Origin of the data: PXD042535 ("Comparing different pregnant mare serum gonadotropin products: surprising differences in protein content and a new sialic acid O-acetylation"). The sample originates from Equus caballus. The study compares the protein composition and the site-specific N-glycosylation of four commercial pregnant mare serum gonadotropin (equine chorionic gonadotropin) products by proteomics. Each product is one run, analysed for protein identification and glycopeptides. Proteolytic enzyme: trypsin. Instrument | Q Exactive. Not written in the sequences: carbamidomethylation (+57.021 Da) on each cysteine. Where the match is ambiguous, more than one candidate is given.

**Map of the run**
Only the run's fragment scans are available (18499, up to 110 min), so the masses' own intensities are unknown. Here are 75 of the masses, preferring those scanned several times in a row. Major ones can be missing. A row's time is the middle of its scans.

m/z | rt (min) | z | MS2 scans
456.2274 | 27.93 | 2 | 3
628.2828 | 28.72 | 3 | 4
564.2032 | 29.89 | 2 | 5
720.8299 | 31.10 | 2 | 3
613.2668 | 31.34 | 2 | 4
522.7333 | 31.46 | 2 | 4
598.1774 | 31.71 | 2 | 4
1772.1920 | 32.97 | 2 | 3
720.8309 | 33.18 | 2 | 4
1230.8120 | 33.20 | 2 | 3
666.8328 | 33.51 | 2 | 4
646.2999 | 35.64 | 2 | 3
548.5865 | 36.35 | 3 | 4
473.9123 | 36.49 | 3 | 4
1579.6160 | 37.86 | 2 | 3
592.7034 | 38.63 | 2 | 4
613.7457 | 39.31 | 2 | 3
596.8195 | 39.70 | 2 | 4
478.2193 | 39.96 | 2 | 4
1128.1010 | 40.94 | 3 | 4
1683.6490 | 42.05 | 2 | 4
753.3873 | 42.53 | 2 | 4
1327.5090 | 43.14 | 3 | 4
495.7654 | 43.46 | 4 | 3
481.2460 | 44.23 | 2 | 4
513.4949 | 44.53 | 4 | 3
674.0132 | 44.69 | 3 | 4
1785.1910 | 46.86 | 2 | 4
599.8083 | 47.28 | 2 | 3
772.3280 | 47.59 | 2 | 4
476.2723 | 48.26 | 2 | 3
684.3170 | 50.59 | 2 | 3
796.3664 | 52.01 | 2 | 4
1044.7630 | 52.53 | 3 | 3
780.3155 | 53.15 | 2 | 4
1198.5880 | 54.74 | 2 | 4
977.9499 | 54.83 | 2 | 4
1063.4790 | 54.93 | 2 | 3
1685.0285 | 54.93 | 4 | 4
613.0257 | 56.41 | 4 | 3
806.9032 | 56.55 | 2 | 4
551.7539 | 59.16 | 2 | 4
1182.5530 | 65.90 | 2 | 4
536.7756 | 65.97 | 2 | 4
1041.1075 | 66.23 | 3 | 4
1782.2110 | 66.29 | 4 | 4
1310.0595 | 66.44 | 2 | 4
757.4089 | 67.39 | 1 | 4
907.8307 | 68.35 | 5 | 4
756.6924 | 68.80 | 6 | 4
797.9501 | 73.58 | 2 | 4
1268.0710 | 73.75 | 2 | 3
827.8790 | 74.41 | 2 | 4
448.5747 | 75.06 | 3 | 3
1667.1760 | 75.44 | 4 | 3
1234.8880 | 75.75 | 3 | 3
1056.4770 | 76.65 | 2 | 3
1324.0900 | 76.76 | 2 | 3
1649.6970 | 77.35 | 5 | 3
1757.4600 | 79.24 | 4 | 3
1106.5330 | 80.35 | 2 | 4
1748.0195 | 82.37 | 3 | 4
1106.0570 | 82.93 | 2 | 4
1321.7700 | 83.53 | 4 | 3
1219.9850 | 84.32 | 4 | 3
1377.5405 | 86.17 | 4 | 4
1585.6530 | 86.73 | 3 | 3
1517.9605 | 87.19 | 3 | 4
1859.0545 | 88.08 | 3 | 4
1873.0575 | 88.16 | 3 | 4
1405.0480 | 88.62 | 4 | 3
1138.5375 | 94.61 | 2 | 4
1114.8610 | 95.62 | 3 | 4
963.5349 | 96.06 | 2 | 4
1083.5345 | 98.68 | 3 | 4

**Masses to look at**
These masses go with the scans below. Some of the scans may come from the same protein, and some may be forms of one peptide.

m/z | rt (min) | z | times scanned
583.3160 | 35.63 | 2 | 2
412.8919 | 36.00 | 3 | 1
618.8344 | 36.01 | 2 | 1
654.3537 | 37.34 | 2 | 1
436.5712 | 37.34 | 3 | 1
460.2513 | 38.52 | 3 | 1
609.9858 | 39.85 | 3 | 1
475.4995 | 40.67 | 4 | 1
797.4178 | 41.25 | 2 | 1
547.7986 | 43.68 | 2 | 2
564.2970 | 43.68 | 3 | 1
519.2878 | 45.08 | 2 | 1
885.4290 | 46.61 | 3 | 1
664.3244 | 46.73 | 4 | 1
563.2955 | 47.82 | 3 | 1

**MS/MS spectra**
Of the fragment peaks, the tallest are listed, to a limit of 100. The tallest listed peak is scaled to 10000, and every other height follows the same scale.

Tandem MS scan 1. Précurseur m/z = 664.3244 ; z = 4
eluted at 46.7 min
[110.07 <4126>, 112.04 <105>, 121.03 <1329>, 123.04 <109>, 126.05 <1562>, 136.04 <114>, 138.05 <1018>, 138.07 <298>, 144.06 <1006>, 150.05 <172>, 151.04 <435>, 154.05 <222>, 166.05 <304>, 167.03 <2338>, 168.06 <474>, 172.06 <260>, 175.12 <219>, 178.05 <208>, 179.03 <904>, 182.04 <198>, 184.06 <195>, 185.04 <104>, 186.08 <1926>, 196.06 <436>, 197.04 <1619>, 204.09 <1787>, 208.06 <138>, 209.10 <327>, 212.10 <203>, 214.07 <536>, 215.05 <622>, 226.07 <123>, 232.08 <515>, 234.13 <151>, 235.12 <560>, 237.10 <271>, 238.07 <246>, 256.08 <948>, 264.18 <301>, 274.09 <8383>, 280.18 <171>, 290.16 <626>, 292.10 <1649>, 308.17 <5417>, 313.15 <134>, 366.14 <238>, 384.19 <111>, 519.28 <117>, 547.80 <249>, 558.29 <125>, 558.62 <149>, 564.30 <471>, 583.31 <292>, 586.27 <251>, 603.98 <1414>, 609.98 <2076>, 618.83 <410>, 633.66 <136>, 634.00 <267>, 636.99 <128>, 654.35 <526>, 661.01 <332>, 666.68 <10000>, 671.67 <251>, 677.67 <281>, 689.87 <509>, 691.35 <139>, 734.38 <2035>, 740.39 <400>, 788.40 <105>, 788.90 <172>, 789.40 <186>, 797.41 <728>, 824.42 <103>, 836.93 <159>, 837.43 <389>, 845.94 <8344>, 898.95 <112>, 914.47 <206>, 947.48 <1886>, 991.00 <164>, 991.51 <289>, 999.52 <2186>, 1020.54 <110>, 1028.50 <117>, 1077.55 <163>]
Potential peptides:
  VAHPNT[Glycan:O-HexNAc1Hex1NeuAc1]AAAAGPVVRPCPGR (high, 90%)
From: Alpha-2-HS-glycoprotein (AHSG, A0A5F5Q0V8)
Interpreted peaks:
immonium H: 110.07
ox HexNAc fragment: 138.05
ox HexNAc fragment: 144.06
ox HexNAc-2H2O: 168.06
y_1+: 175.12
ox HexNAc-H2O: 186.08
ox HexNAc: 204.09
internal AH: 209.10
internal PN: 212.10
internal HP: 235.12
ox NeuAc-H2O: 274.09
a_3+: 280.18
b_3-H2O+: 290.16
ox NeuAc: 292.10
b_3+: 308.17
internal PNT: 313.15
ox HexHexNAc: 366.14
internal PNTA: 384.19
y_9++: 519.28
y_10++: 547.80
y_17+++: 564.30
y_11++: 583.31
y_5+: 586.27
y_18+++: 609.98
y_12++: 618.83
y_19+++: 633.66
y_19+++ M+1: 634.00
y_13++: 654.35
Y0+++: 666.68
y_14++: 689.87
b_7+: 691.35
Y1+++: 734.38
y_15++: 740.39
y_16-NH3++: 788.90
y_16-NH3++ M+1: 789.40
y_16++: 797.41
y_7-NH3+: 824.42
y_17-H2O++: 836.93
y_17-NH3++: 837.43
y_17++: 845.94
y_18++: 914.47
Y0++: 999.52
y_9-NH3+: 1020.54
y_10-NH3+: 1077.55

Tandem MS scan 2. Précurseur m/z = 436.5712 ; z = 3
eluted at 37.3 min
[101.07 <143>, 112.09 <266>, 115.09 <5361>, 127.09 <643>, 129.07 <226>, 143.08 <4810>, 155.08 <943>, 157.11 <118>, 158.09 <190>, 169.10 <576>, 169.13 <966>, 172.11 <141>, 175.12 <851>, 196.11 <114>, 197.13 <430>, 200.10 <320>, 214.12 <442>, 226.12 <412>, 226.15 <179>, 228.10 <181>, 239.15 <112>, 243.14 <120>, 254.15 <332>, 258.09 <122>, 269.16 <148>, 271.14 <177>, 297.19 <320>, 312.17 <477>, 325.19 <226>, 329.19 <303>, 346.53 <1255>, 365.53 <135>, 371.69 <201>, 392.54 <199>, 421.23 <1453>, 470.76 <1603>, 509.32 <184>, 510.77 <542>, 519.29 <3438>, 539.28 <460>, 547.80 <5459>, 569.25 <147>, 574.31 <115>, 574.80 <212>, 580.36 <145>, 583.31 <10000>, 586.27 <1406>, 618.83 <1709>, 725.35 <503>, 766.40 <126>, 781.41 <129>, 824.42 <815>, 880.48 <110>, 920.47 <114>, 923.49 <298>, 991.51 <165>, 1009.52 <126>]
Potential peptides:
  AAAGPVVRPCPGR (very high, 99%)
From: Alpha-2-HS-glycoprotein (AHSG, A0A5F5Q0V8)
Interpreted peaks:
internal AG-CO: 101.07
immonium R-NH3: 112.09
a_2+: 115.09
internal GP-CO: 127.09
internal AG: 129.07
b_2+: 143.08
internal GP: 155.08
y_1-H2O+: 157.11
y_1-NH3+: 158.09
internal PV-CO: 169.13
y_1+: 175.12
b_3-H2O+: 196.11
internal PV: 197.13
internal AAG: 200.10
b_3+: 214.12
internal AGP: 226.12
a_4+: 243.14
internal GPV: 254.15
internal PC: 258.09
b_4+: 271.14
y_3-NH3+: 312.17
internal AGPV: 325.19
y_3+: 329.19
y_10+++: 365.53
y_6++: 371.69
y_7++: 421.23
y_8++: 470.76
y_9-NH3++: 510.77
y_9++: 519.29
y_10-NH3++: 539.28
y_10++: 547.80
y_5-NH3+: 569.25
y_11-NH3++: 574.80
y_11++: 583.31
y_5+: 586.27
y_12++: 618.83
y_6-NH3+: 725.35
y_7-NH3+: 824.42
y_8-NH3+: 923.49

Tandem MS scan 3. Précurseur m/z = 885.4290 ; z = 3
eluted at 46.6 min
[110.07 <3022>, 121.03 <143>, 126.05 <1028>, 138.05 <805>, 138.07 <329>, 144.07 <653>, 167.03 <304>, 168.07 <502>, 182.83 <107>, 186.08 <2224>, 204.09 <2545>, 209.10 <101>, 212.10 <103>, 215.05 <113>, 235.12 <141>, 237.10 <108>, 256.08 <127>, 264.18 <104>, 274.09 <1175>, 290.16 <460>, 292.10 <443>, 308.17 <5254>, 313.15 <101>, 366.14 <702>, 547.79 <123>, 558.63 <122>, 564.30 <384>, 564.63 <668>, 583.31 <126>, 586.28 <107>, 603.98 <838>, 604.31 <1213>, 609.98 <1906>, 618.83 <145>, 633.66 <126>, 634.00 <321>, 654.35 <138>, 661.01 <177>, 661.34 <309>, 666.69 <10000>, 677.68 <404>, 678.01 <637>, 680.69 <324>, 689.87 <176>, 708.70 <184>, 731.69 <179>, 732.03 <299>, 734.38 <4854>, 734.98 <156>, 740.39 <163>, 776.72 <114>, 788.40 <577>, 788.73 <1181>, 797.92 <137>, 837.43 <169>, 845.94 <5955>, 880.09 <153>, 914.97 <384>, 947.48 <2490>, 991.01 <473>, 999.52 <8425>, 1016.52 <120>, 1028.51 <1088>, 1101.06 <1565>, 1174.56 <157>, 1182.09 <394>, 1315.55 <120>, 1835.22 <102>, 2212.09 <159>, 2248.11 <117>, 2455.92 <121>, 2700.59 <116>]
Potential peptides:
  VAHPNT[Glycan:O-HexNAc1Hex1NeuAc1]AAAAGPVVRPCPGR (high, 90%)
From: Alpha-2-HS-glycoprotein (AHSG, A0A5F5Q0V8)
Interpreted peaks:
immonium H: 110.07
ox HexNAc fragment: 138.05
ox HexNAc fragment: 144.07
ox HexNAc-2H2O: 168.07
ox HexNAc-H2O: 186.08
ox HexNAc: 204.09
internal AH: 209.10
internal PN: 212.10
internal HP: 235.12
ox NeuAc-H2O: 274.09
b_3-H2O+: 290.16
ox NeuAc: 292.10
b_3+: 308.17
internal PNT: 313.15
ox HexHexNAc: 366.14
y_10++: 547.79
y_17+++: 564.30
y_17+++ M+1: 564.63
y_11++: 583.31
y_5+: 586.28
y_18+++: 609.98
y_12++: 618.83
y_19+++: 633.66
y_13++: 654.35
Y0+++: 666.69
y_14++: 689.87
Y1+++: 734.38
y_15++: 740.39
y_17-NH3++: 837.43
y_17++: 845.94
Y0++: 999.52
Y1++: 1101.06

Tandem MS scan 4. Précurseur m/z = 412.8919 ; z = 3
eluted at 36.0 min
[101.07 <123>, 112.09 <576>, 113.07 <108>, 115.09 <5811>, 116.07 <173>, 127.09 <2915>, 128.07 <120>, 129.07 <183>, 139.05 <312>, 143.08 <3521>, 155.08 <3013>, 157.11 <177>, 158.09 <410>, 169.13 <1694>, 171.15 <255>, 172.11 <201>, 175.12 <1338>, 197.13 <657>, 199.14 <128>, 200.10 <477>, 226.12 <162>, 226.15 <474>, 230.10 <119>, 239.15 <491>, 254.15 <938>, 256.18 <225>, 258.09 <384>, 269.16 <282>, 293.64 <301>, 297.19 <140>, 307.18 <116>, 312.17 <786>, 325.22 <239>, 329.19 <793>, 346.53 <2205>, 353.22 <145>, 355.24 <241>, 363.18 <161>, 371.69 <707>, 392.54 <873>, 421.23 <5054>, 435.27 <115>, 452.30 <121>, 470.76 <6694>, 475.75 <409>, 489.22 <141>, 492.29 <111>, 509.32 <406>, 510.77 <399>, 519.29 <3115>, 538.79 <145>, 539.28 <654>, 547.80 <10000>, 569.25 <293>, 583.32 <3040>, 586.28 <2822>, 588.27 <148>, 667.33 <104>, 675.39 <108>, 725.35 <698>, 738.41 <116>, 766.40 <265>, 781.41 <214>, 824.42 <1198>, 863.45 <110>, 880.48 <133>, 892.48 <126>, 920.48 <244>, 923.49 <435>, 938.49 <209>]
Compared with scan 2, the neutral mass is about 71.04 Da lighter. Recurring here: scan 2's y_3+, y_5+, y_6++, y_7++, y_8++, y_9++, y_10++ and y_11++. Moved by the same mass: that scan's b_4+ to 200.10 (b_3+ here).
Potential peptides:
  AAGPVVRPCPGR (very high, 99%)
From: Alpha-2-HS-glycoprotein (AHSG, A0A5F5Q0V8)
Interpreted peaks:
internal AG-CO: 101.07
immonium R-NH3: 112.09
a_2+: 115.09
internal GP-CO: 127.09
internal AG: 129.07
b_2+: 143.08
internal GP: 155.08
y_1-H2O+: 157.11
y_1-NH3+: 158.09
internal PV-CO: 169.13
internal VV-CO: 171.15
a_3+: 172.11
y_1+: 175.12
internal PV: 197.13
internal VV: 199.14
b_3+: 200.10
internal AGP: 226.12
internal PC-CO: 230.10
internal GPV: 254.15
internal VR: 256.18
internal PC: 258.09
y_5++: 293.64
y_3-NH3+: 312.17
y_3+: 329.19
y_9+++: 346.53
internal GPVV: 353.22
internal VVR: 355.24
y_6-NH3++: 363.18
y_6++: 371.69
y_7++: 421.23
internal PVVR: 452.30
y_8++: 470.76
y_4+: 489.22
y_9-NH3++: 510.77
y_9++: 519.29
y_10-NH3++: 539.28
y_10++: 547.80
y_5-NH3+: 569.25
y_11++: 583.32
y_5+: 586.28
y_6-NH3+: 725.35
y_7-NH3+: 824.42
y_8-NH3+: 923.49

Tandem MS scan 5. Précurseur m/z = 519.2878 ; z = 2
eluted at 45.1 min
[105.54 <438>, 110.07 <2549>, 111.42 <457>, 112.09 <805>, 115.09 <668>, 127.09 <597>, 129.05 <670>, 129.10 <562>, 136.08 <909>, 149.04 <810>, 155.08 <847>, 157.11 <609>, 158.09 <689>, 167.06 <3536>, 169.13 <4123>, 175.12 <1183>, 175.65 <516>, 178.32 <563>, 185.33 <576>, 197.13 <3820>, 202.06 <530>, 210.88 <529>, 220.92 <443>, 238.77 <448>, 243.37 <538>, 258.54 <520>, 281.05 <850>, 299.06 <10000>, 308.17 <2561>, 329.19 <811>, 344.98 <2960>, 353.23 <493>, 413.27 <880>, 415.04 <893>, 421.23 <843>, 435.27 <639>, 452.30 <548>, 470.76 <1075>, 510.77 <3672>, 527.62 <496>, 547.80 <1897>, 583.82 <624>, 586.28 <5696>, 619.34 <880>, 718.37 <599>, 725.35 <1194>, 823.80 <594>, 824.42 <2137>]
Compared with scan 4, this peptide measures about 199.09 Da lighter. The peaks in common include scan 4's y_1+, y_3+, y_5+, y_7++ and y_8++.
Potential peptides:
  PVVRPCPGR (very high, 99%)
From: Alpha-2-HS-glycoprotein (AHSG, A0A5F5Q0V8)
Interpreted peaks:
immonium R-NH3: 112.09
y_1-H2O+: 157.11
y_1-NH3+: 158.09
a_2+: 169.13
y_1+: 175.12
b_2+: 197.13
y_3+: 329.19
internal VRP: 353.23
y_7++: 421.23
b_4-NH3+: 435.27
b_4+: 452.30
y_8++: 470.76
p-NH3++: 510.77
y_5+: 586.28
y_6-NH3+: 725.35
y_7-NH3+: 824.42

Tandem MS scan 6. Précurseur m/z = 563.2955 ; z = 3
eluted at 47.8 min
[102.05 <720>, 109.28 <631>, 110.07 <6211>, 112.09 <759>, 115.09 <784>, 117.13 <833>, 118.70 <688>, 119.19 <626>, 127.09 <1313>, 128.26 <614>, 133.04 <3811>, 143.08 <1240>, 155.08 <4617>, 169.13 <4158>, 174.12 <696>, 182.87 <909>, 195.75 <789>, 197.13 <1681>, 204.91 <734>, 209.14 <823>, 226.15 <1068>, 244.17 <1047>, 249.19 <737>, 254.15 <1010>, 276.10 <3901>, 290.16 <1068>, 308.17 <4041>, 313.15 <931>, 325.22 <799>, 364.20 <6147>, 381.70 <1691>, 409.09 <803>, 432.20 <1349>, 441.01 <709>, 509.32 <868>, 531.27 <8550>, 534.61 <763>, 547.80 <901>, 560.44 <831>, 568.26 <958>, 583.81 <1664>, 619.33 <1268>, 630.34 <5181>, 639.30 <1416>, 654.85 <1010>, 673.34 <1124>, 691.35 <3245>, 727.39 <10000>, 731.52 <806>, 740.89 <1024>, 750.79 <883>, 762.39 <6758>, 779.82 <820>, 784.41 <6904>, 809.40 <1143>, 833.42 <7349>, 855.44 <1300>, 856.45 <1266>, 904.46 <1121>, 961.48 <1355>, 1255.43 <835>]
Potential peptides:
  VAHPNTAAAAGPVVRPC (very high, 99%)
From: Alpha-2-HS-glycoprotein (AHSG, A0A5F5Q0V8)
Interpreted peaks:
immonium H: 110.07
immonium R-NH3: 112.09
internal AA-CO: 115.09
internal GP-CO: 127.09
immonium C(cam): 133.04
internal AA: 143.08
internal GP: 155.08
internal PV-CO: 169.13
internal PV: 197.13
internal GPV: 254.15
y_2+: 276.10
b_3-H2O+: 290.16
b_3+: 308.17
internal PNT: 313.15
y_6++: 364.20
b_8++: 381.70
y_3+: 432.20
y_4+: 531.27
y_5+: 630.34
b_7-H2O+: 673.34
b_7+: 691.35
y_6+: 727.39
b_8+: 762.39
y_7+: 784.41
b_9+: 833.42
y_8+: 855.44
b_10+: 904.46
b_11+: 961.48

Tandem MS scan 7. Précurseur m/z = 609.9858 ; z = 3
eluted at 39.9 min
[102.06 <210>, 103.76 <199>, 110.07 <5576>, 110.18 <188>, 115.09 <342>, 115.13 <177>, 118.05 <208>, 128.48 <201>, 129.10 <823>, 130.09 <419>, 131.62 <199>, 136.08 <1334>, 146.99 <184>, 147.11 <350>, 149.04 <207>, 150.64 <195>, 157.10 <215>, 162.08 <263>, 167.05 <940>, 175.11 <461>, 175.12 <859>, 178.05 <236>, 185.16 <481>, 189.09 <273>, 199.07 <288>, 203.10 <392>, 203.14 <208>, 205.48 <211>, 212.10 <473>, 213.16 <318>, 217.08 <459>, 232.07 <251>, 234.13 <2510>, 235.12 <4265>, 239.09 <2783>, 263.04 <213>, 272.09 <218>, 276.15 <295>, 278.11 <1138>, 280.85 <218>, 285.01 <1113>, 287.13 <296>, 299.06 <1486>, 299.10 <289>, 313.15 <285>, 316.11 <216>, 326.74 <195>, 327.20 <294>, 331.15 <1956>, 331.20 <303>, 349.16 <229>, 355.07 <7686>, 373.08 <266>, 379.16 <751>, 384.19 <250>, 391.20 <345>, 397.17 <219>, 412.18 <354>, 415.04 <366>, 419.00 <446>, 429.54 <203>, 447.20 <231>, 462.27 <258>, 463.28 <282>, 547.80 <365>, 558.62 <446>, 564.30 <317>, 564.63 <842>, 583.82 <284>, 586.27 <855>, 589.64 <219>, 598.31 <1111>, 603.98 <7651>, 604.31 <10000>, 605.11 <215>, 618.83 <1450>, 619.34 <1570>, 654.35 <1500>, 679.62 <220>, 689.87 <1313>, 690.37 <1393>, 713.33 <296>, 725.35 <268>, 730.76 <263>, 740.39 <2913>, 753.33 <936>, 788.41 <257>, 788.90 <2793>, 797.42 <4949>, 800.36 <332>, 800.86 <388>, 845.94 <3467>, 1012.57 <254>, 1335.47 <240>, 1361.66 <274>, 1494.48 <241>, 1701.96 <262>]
Compared with scan 2, the neutral mass is about 520.24 Da heavier. Recurring here: scan 2's y_1+, y_5+, y_10++ and y_12++.
Potential peptides:
  HPNTAAAAGPVVRPCPGR (very high, 99%)
From: Alpha-2-HS-glycoprotein (AHSG, A0A5F5Q0V8)
Interpreted peaks:
immonium H: 110.07
y_1+: 175.12
internal PN: 212.10
b_2+: 235.12
internal NTA: 287.13
internal PNT: 313.15
b_3-H2O+: 331.15
internal PNTA: 384.19
y_10++: 547.80
y_17+++: 564.30
y_5+: 586.27
p-H2O+++: 603.98
p-H2O+++ M+1: 604.31
y_12++: 618.83
y_12++ M+1: 619.34
y_13++: 654.35
y_14++: 689.87
y_14++ M+1: 690.37
y_6-NH3+: 725.35
y_15++: 740.39
y_16-H2O++: 788.41
y_16-NH3++: 788.90
y_16++: 797.42
y_17++: 845.94

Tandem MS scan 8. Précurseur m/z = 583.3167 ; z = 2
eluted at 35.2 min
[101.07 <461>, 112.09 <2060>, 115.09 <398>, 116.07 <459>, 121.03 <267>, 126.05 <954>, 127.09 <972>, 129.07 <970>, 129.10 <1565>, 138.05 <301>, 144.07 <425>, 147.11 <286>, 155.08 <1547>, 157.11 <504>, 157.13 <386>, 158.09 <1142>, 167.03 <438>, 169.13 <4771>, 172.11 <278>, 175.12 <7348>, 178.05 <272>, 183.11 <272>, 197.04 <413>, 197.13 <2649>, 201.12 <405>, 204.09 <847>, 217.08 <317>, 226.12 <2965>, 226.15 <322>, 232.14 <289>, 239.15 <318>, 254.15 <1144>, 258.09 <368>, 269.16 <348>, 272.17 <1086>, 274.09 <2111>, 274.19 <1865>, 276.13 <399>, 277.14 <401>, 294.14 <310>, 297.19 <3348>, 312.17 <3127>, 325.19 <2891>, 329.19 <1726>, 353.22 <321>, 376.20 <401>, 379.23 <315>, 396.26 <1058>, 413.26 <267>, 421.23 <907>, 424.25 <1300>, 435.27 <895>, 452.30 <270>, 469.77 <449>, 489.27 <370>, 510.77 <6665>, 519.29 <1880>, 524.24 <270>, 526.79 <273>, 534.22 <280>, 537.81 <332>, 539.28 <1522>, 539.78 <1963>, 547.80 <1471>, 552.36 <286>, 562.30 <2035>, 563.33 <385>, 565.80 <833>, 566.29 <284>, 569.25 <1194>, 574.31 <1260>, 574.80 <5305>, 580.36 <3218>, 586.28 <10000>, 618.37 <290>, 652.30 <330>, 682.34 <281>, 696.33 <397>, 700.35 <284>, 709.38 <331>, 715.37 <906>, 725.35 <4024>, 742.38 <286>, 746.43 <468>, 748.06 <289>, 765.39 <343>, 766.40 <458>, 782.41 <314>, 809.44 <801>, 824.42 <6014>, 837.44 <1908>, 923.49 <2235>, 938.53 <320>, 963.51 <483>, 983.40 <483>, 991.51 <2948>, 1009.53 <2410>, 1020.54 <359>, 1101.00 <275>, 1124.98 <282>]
Relative to scan 4, this peptide measures about 71.04 Da lighter. The peaks in common include scan 4's y_1+, y_3+, y_5+, y_7++, y_9++ and y_10++. Shifted by that mass: that scan's b_3+ to 129.07 (b_2+ here).
Potential peptides:
  AGPVVRPCPGR (very high, 99%)
From: Alpha-2-HS-glycoprotein (AHSG, A0A5F5Q0V8)
Interpreted peaks:
a_2+: 101.07
immonium R-NH3: 112.09
internal GP-CO: 127.09
b_2+: 129.07
internal GP: 155.08
y_1-H2O+: 157.11
y_1-NH3+: 158.09
internal PV-CO: 169.13
y_1+: 175.12
internal PV: 197.13
b_3+: 226.12
y_2+: 232.14
internal GPV: 254.15
internal PC: 258.09
a_4+: 297.19
y_3-NH3+: 312.17
b_4+: 325.19
y_3+: 329.19
internal GPVV: 353.22
a_5+: 396.26
y_7++: 421.23
b_5+: 424.25
internal PVVR: 452.30
y_9-NH3++: 510.77
y_9++: 519.29
y_10-NH3++: 539.28
y_10-NH3++ M+1: 539.78
y_10++: 547.80
a_6+: 552.36
b_6-NH3+: 563.33
y_5-NH3+: 569.25
p-H2O++: 574.31
p-NH3++: 574.80
b_6+: 580.36
y_5+: 586.28
internal PVVRPC: 709.38
y_6-NH3+: 725.35
y_6+: 742.38
a_8+: 809.44
y_7-NH3+: 824.42
b_8+: 837.44
y_8-NH3+: 923.49
a_10+: 963.51
b_10+: 991.51
y_9-NH3+: 1020.54

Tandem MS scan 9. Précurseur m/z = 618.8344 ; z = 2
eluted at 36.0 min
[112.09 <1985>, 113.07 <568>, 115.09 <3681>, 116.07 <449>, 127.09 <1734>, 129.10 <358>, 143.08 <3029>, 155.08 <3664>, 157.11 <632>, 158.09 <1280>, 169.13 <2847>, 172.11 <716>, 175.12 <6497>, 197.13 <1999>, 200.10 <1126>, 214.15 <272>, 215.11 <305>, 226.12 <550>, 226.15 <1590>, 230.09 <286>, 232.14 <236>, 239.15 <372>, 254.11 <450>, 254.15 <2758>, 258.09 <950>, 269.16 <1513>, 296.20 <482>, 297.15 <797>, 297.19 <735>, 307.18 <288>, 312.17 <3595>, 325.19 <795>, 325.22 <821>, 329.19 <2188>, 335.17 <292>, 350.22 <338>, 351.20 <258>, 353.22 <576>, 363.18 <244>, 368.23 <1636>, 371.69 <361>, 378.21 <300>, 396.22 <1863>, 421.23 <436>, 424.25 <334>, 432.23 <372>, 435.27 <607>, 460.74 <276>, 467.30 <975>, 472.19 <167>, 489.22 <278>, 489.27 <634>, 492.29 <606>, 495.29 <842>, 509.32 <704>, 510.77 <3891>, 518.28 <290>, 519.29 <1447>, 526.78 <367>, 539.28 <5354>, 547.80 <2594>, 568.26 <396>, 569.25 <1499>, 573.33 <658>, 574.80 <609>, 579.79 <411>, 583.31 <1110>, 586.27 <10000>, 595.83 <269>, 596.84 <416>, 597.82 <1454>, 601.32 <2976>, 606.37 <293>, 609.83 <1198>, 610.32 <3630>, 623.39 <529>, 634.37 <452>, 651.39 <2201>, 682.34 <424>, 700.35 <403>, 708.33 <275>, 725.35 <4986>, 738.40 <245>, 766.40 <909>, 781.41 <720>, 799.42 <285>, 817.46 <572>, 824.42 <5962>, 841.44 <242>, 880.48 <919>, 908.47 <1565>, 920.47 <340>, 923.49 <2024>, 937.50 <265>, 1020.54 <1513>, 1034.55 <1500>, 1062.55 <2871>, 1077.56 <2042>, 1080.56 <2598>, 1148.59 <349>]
The same neutral mass as scan 4, at another charge and at about the same time. Recurring here: that scan's y_3+, y_4+, y_5+, y_6++, y_7++, y_9++, y_10++ and y_11++.
Potential peptides:
  AAGPVVRPCPGR (very high, 99%)
From: Alpha-2-HS-glycoprotein (AHSG, A0A5F5Q0V8)
Interpreted peaks:
immonium R-NH3: 112.09
a_2+: 115.09
internal GP-CO: 127.09
b_2+: 143.08
internal GP: 155.08
y_1-H2O+: 157.11
y_1-NH3+: 158.09
internal PV-CO: 169.13
a_3+: 172.11
y_1+: 175.12
internal PV: 197.13
b_3+: 200.10
y_2-NH3+: 215.11
internal AGP: 226.12
internal PC-CO: 230.09
y_2+: 232.14
internal GPV: 254.15
internal PC: 258.09
a_4+: 269.16
internal PVV: 296.20
b_4+: 297.15
y_3-NH3+: 312.17
internal AGPV: 325.19
y_3+: 329.19
internal GPVV: 353.22
y_6-NH3++: 363.18
a_5+: 368.23
y_6++: 371.69
b_5-H2O+: 378.21
b_5+: 396.22
y_7++: 421.23
a_6+: 467.30
y_4-NH3+: 472.19
y_4+: 489.22
b_6+: 495.29
y_9-NH3++: 510.77
y_9++: 519.29
y_10-NH3++: 539.28
y_10++: 547.80
y_5-NH3+: 569.25
y_11-NH3++: 574.80
y_11++: 583.31
y_5+: 586.27
p-H2O++: 609.83
p-NH3++: 610.32
a_7+: 623.39
b_7-NH3+: 634.37
b_7+: 651.39
y_6-NH3+: 725.35
y_7-NH3+: 824.42
y_7+: 841.44
a_9+: 880.48
b_9+: 908.47
y_8-NH3+: 923.49
y_9-NH3+: 1020.54
a_11+: 1034.55
b_11+: 1062.55
y_10-NH3+: 1077.56
y_11-NH3+: 1148.59

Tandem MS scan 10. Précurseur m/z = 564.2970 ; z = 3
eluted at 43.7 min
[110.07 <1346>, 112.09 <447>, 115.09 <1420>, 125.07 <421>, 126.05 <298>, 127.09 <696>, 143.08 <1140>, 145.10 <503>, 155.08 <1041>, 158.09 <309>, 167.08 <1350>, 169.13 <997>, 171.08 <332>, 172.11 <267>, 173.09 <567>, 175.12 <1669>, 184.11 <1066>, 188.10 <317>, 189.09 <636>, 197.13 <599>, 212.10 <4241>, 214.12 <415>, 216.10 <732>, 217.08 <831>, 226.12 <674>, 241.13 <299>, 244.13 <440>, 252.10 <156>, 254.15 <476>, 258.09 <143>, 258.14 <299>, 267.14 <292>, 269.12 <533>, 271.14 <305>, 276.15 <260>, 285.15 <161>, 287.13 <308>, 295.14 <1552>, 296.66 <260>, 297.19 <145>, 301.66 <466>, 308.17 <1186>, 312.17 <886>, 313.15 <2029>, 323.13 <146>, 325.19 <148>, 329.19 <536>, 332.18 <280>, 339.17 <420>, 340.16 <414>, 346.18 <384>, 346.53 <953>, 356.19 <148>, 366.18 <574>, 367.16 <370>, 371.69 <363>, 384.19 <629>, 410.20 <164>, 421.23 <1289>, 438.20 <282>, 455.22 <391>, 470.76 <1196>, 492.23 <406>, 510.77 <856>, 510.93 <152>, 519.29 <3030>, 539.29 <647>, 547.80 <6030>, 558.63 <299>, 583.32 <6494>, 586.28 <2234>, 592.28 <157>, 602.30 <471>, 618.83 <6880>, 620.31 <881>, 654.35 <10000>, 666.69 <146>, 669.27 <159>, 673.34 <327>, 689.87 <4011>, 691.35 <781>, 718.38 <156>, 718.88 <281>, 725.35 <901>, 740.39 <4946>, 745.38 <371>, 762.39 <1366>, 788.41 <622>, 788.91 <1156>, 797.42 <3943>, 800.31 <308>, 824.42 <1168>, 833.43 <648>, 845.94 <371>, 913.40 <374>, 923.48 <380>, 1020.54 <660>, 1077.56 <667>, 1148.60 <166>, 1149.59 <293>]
Relative to scan 7, the neutral mass is about 137.07 Da lighter. Recurring here: scan 7's y_1+, y_5+, y_10++, y_12++, y_13++, y_14++, y_15++ and y_16++.
Potential peptides:
  PNTAAAAGPVVRPCPGR (very high, 99%)
From: Alpha-2-HS-glycoprotein (AHSG, A0A5F5Q0V8)
Interpreted peaks:
immonium R-NH3: 112.09
internal AA-CO: 115.09
internal GP-CO: 127.09
internal AA: 143.08
internal TA-CO: 145.10
internal GP: 155.08
y_1-NH3+: 158.09
internal PV-CO: 169.13
internal TA: 173.09
y_1+: 175.12
a_2+: 184.11
internal NT-CO: 188.10
internal PV: 197.13
b_2+: 212.10
internal AAA: 214.12
internal NT: 216.10
internal AGP: 226.12
internal TAA: 244.13
internal GPV: 254.15
internal PC: 258.09
internal NTA-H2O: 269.12
internal AAAG: 271.14
a_3+: 285.15
internal NTA: 287.13
b_3-H2O+: 295.14
y_3-NH3+: 312.17
b_3+: 313.15
internal AGPV: 325.19
y_3+: 329.19
a_4+: 356.19
b_4-H2O+: 366.18
b_4-NH3+: 367.16
y_6++: 371.69
b_4+: 384.19
y_7++: 421.23
b_5-NH3+: 438.20
b_5+: 455.22
y_8++: 470.76
y_9-NH3++: 510.77
y_9++: 519.29
y_10-NH3++: 539.29
y_10++: 547.80
p-NH3+++: 558.63
y_11++: 583.32
y_5+: 586.28
y_12++: 618.83
y_13++: 654.35
b_14-NH3++: 673.34
y_14++: 689.87
y_6-NH3+: 725.35
y_15++: 740.39
y_16-H2O++: 788.41
y_16-NH3++: 788.91
y_16++: 797.42
y_7-NH3+: 824.42
p++: 845.94
y_8-NH3+: 923.48
y_9-NH3+: 1020.54
y_10-NH3+: 1077.56
y_11-NH3+: 1148.60

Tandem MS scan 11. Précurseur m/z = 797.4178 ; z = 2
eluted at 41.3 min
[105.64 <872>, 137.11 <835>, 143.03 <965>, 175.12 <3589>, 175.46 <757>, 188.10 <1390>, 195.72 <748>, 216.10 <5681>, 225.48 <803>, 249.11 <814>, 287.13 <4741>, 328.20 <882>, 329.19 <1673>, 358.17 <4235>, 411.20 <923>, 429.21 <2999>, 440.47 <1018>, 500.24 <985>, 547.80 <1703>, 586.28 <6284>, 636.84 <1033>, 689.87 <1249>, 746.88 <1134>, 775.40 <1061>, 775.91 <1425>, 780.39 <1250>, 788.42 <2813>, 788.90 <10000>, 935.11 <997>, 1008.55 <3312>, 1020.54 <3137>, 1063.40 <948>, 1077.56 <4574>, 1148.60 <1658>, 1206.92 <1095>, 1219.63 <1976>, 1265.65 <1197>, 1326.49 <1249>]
Compared with scan 10, the neutral mass is about 97.05 Da lighter. The peaks in common include that scan's y_1+, y_3+, y_5+, y_10++ and y_14++. Shifted by that mass: that scan's b_3+ to 216.10 (b_2+ here), b_4+ to 287.13 (b_3+ here), b_5+ to 358.17 (b_4+ here).
Potential peptides:
  NTAAAAGPVVRPCPGR (very high, 99%)
From: Alpha-2-HS-glycoprotein (AHSG, A0A5F5Q0V8)
Interpreted peaks:
y_1+: 175.12
a_2+: 188.10
b_2+: 216.10
b_3+: 287.13
y_3+: 329.19
b_4+: 358.17
b_5-H2O+: 411.20
b_5+: 429.21
b_6+: 500.24
y_10++: 547.80
y_5+: 586.28
y_14++: 689.87
p-H2O++: 788.42
p-NH3++: 788.90
b_11+: 1008.55
y_9-NH3+: 1020.54
y_10-NH3+: 1077.56
y_11-NH3+: 1148.60
y_12-NH3+: 1219.63
b_13+: 1265.65

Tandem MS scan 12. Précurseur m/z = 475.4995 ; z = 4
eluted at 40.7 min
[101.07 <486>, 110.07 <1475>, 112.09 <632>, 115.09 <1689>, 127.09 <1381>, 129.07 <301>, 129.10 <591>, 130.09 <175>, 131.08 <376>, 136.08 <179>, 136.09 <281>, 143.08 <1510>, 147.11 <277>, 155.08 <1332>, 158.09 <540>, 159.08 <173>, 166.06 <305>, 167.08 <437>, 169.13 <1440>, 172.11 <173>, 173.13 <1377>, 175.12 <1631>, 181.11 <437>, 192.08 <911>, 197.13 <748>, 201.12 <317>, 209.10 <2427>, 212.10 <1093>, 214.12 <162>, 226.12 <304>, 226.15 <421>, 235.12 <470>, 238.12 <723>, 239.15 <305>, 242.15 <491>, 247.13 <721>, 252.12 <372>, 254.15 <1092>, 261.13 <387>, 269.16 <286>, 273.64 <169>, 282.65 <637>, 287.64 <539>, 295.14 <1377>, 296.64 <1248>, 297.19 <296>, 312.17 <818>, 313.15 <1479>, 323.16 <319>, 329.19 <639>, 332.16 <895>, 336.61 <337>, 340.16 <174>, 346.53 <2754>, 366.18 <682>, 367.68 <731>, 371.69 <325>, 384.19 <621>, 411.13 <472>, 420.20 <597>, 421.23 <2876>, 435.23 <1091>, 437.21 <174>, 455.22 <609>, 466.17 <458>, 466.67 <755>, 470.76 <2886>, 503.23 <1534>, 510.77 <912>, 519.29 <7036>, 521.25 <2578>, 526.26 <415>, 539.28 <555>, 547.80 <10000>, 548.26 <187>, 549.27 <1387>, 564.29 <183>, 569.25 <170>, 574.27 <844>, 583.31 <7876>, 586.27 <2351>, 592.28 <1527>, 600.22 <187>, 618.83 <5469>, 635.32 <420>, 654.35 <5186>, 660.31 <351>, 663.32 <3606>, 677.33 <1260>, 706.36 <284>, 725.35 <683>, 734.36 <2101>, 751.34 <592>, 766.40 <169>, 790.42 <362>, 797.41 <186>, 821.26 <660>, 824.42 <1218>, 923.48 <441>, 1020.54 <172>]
Compared with scan 7, this peptide measures about 71.03 Da heavier. The peaks in common include that scan's y_1+, y_5+, y_10++, y_12++, y_13++ and y_16++.
Potential peptides:
  AHPNTAAAAGPVVRPCPGR (very high, 99%)
From: Alpha-2-HS-glycoprotein (AHSG, A0A5F5Q0V8)
Interpreted peaks:
internal AG-CO: 101.07
immonium H: 110.07
immonium R-NH3: 112.09
internal AA-CO: 115.09
internal GP-CO: 127.09
internal AG: 129.07
internal AA: 143.08
internal GP: 155.08
y_1-NH3+: 158.09
internal PV-CO: 169.13
y_1+: 175.12
a_2+: 181.11
internal PV: 197.13
b_2+: 209.10
internal PN: 212.10
internal AAA: 214.12
internal AGP: 226.12
internal HP: 235.12
b_5-H2O++: 252.12
internal GPV: 254.15
b_5++: 261.13
b_6-H2O++: 287.64
internal PNT-H2O: 295.14
b_6++: 296.64
y_3-NH3+: 312.17
internal PNT: 313.15
b_7-H2O++: 323.16
y_3+: 329.19
b_7++: 332.16
y_9+++: 346.53
b_8++: 367.68
y_6++: 371.69
internal PNTA: 384.19
b_4+: 420.20
y_7++: 421.23
internal PNTAA: 455.22
y_8++: 470.76
b_5-H2O+: 503.23
y_9-NH3++: 510.77
y_9++: 519.29
b_5+: 521.25
internal PNTAAA: 526.26
y_10-NH3++: 539.28
y_10++: 547.80
a_6+: 564.29
y_5-NH3+: 569.25
b_6-H2O+: 574.27
y_11++: 583.31
y_5+: 586.27
b_6+: 592.28
y_12++: 618.83
a_7+: 635.32
y_13++: 654.35
b_7+: 663.32
a_8+: 706.36
y_6-NH3+: 725.35
b_8+: 734.36
y_16++: 797.41
y_7-NH3+: 824.42
y_8-NH3+: 923.48
y_9-NH3+: 1020.54

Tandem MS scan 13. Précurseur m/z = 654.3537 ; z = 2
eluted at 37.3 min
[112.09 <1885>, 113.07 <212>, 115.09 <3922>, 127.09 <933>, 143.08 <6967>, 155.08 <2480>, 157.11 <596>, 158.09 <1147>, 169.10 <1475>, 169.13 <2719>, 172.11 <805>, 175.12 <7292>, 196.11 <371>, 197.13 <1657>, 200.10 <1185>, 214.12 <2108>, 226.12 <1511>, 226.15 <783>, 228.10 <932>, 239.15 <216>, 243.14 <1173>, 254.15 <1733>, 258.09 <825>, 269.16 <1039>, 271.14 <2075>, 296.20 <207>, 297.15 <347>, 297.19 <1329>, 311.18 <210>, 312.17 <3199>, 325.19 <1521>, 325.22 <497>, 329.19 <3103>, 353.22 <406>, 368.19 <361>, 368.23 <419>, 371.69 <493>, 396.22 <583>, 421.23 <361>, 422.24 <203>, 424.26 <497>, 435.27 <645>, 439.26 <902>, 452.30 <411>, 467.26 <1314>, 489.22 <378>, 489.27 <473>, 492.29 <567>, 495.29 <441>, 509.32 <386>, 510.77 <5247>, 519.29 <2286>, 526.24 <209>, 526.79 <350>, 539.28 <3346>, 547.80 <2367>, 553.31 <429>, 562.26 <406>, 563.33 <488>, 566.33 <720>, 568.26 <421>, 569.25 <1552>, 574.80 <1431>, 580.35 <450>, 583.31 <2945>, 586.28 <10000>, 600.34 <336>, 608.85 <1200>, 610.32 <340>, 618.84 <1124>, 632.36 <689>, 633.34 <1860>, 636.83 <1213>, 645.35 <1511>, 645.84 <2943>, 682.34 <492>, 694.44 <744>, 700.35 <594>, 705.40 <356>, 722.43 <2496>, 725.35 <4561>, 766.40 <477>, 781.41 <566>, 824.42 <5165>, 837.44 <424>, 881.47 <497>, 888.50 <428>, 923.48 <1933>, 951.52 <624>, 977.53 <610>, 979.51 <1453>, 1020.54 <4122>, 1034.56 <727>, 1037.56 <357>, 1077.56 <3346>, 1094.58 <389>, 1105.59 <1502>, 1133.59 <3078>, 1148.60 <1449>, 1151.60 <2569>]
The same neutral mass as scan 2, at another charge and at about the same time. Recurring here: that scan's y_3+, y_5+, y_6++, y_7++, y_9++, y_10++, y_11++ and y_12++.
Potential peptides:
  AAAGPVVRPCPGR (very high, 99%)
From: Alpha-2-HS-glycoprotein (AHSG, A0A5F5Q0V8)
Interpreted peaks:
immonium R-NH3: 112.09
a_2+: 115.09
internal GP-CO: 127.09
b_2+: 143.08
internal GP: 155.08
y_1-H2O+: 157.11
y_1-NH3+: 158.09
internal PV-CO: 169.13
y_1+: 175.12
b_3-H2O+: 196.11
internal PV: 197.13
internal AAG: 200.10
b_3+: 214.12
internal AGP: 226.12
a_4+: 243.14
internal GPV: 254.15
internal PC: 258.09
b_4+: 271.14
internal PVV: 296.20
internal AAGP: 297.15
y_3-H2O+: 311.18
y_3-NH3+: 312.17
internal AGPV: 325.19
y_3+: 329.19
internal GPVV: 353.22
b_5+: 368.19
y_6++: 371.69
y_7++: 421.23
a_6+: 439.26
internal PVVR: 452.30
b_6+: 467.26
y_4+: 489.22
y_9-NH3++: 510.77
y_9++: 519.29
y_10-NH3++: 539.28
y_10++: 547.80
b_7+: 566.33
y_5-NH3+: 569.25
y_11-NH3++: 574.80
y_11++: 583.31
y_5+: 586.28
y_12-NH3++: 610.32
y_12++: 618.84
p-H2O++: 645.35
p-NH3++: 645.84
a_8+: 694.44
b_8-NH3+: 705.40
b_8+: 722.43
y_6-NH3+: 725.35
y_7-NH3+: 824.42
y_8-NH3+: 923.48
a_10+: 951.52
b_10+: 979.51
y_9-NH3+: 1020.54
y_9+: 1037.56
y_10-NH3+: 1077.56
y_10+: 1094.58
a_12+: 1105.59
b_12+: 1133.59
y_11-NH3+: 1148.60

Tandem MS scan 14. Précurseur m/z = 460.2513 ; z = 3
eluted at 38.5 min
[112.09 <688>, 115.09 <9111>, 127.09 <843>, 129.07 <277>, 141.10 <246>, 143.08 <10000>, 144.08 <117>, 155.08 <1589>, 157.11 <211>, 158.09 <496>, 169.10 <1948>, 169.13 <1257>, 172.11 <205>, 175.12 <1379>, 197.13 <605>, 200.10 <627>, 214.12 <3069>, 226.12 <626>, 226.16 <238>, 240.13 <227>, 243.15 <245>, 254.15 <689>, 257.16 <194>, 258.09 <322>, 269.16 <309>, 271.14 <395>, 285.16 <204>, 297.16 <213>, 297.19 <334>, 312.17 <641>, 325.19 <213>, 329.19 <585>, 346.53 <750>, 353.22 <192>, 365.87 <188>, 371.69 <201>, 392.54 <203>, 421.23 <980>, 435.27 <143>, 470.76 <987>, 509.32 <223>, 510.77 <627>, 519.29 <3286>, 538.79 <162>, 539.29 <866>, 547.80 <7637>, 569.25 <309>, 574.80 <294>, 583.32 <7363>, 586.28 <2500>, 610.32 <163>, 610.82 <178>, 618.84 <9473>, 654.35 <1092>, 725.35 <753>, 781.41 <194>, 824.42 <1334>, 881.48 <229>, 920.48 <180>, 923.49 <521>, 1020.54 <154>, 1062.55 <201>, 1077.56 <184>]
Compared with scan 13, the neutral mass is about 71.04 Da heavier. Shared peaks include scan 13's y_3+, y_5+, y_6++, y_7++, y_9++, y_10++, y_11++ and y_12++.
Potential peptides:
  AAAAGPVVRPCPGR (very high, 99%)
From: Alpha-2-HS-glycoprotein (AHSG, A0A5F5Q0V8)
Interpreted peaks:
immonium R-NH3: 112.09
a_2+: 115.09
internal GP-CO: 127.09
internal AG: 129.07
b_2+: 143.08
internal GP: 155.08
y_1-H2O+: 157.11
y_1-NH3+: 158.09
internal PV-CO: 169.13
y_1+: 175.12
internal PV: 197.13
internal AAG: 200.10
b_3+: 214.12
internal AGP: 226.12
internal GPV: 254.15
a_4+: 257.16
internal PC: 258.09
internal AAAG: 271.14
b_4+: 285.16
internal AAGP: 297.16
y_3-NH3+: 312.17
internal AGPV: 325.19
y_3+: 329.19
internal GPVV: 353.22
y_6++: 371.69
y_7++: 421.23
y_8++: 470.76
y_9-NH3++: 510.77
y_9++: 519.29
y_10-NH3++: 539.29
y_10++: 547.80
y_5-NH3+: 569.25
y_11-NH3++: 574.80
y_11++: 583.32
y_5+: 586.28
y_12-NH3++: 610.32
y_12-NH3++ M+1: 610.82
y_12++: 618.84
y_13++: 654.35
y_6-NH3+: 725.35
y_7-NH3+: 824.42
y_8-NH3+: 923.49
y_9-NH3+: 1020.54
y_10-NH3+: 1077.56

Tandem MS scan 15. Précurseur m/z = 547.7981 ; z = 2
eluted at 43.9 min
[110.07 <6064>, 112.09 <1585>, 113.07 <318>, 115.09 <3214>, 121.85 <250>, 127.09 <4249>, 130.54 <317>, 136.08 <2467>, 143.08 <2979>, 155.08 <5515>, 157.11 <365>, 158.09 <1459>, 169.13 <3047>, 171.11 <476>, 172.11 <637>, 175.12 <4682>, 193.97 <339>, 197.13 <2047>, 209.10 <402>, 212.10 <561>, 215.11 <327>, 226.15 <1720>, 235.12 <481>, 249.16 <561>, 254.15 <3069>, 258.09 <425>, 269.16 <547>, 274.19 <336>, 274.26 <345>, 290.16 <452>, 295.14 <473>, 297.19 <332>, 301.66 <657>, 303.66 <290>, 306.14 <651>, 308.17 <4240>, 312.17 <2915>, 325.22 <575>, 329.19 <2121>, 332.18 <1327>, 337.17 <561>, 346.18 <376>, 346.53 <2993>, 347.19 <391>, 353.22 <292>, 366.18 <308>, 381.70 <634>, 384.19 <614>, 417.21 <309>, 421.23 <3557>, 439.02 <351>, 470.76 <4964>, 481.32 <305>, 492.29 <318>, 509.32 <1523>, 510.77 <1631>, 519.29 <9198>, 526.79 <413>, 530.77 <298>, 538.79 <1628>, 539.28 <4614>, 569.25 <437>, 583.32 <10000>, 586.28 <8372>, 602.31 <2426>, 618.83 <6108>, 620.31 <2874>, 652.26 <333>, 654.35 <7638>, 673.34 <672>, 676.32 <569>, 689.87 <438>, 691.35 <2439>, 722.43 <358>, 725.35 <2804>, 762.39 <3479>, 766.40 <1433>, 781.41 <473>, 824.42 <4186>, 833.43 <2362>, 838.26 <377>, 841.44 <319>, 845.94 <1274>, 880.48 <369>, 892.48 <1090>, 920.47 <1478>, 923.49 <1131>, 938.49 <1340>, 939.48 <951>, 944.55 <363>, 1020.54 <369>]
Compared with scan 5, this peptide measures about 57.02 Da heavier. Shared peaks include that scan's y_1+, y_3+, y_5+, y_7++ and y_8++. Shifted by that mass: scan 5's b_2+ to 254.15 (b_3+ here), b_4+ to 509.32 (b_5+ here).
Potential peptides:
  GPVVRPCPGR (very high, 99%)
From: Alpha-2-HS-glycoprotein (AHSG, A0A5F5Q0V8)
Interpreted peaks:
immonium R-NH3: 112.09
a_2+: 127.09
b_2+: 155.08
y_1-H2O+: 157.11
y_1-NH3+: 158.09
internal PV-CO: 169.13
y_1+: 175.12
internal PV: 197.13
y_2-NH3+: 215.11
a_3+: 226.15
b_3+: 254.15
internal PC: 258.09
y_3-NH3+: 312.17
a_4+: 325.22
y_3+: 329.19
b_4+: 353.22
y_7++: 421.23
y_8++: 470.76
a_5+: 481.32
b_5-NH3+: 492.29
b_5+: 509.32
y_9-NH3++: 510.77
y_9++: 519.29
p-H2O++: 538.79
p-NH3++: 539.28
y_5-NH3+: 569.25
y_5+: 586.28
y_6-NH3+: 725.35
b_7+: 766.40
y_7-NH3+: 824.42
y_7+: 841.44
a_9+: 892.48
b_9+: 920.47
y_8-NH3+: 923.49
y_9-NH3+: 1020.54

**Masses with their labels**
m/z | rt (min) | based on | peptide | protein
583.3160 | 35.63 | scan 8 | AGPVVRPCPGR | AHSG
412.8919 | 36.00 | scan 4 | AAGPVVRPCPGR | AHSG
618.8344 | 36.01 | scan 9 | AAGPVVRPCPGR | AHSG
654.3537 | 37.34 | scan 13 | AAAGPVVRPCPGR | AHSG
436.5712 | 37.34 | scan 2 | AAAGPVVRPCPGR | AHSG
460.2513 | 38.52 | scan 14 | AAAAGPVVRPCPGR | AHSG
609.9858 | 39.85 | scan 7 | HPNTAAAAGPVVRPCPGR | AHSG
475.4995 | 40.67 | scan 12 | AHPNTAAAAGPVVRPCPGR | AHSG
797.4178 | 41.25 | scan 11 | NTAAAAGPVVRPCPGR | AHSG
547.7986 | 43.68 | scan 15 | GPVVRPCPGR | AHSG
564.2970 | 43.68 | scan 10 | PNTAAAAGPVVRPCPGR | AHSG
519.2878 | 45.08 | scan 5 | PVVRPCPGR | AHSG
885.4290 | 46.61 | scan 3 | VAHPNT[Glycan:O-HexNAc1Hex1NeuAc1]AAAAGPVVRPCPGR | AHSG
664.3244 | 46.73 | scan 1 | VAHPNT[Glycan:O-HexNAc1Hex1NeuAc1]AAAAGPVVRPCPGR | AHSG
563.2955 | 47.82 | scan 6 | VAHPNTAAAAGPVVRPC | AHSG

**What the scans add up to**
- Scans 1, 2, 3, 4, 5, 6, 7, 8, 9, 10, 11, 12, 13, 14 and 15: 12 peptides of Alpha-2-HS-glycoprotein (AHSG, A0A5F5Q0V8). These scans cover residues 338-357 of its 363 residues.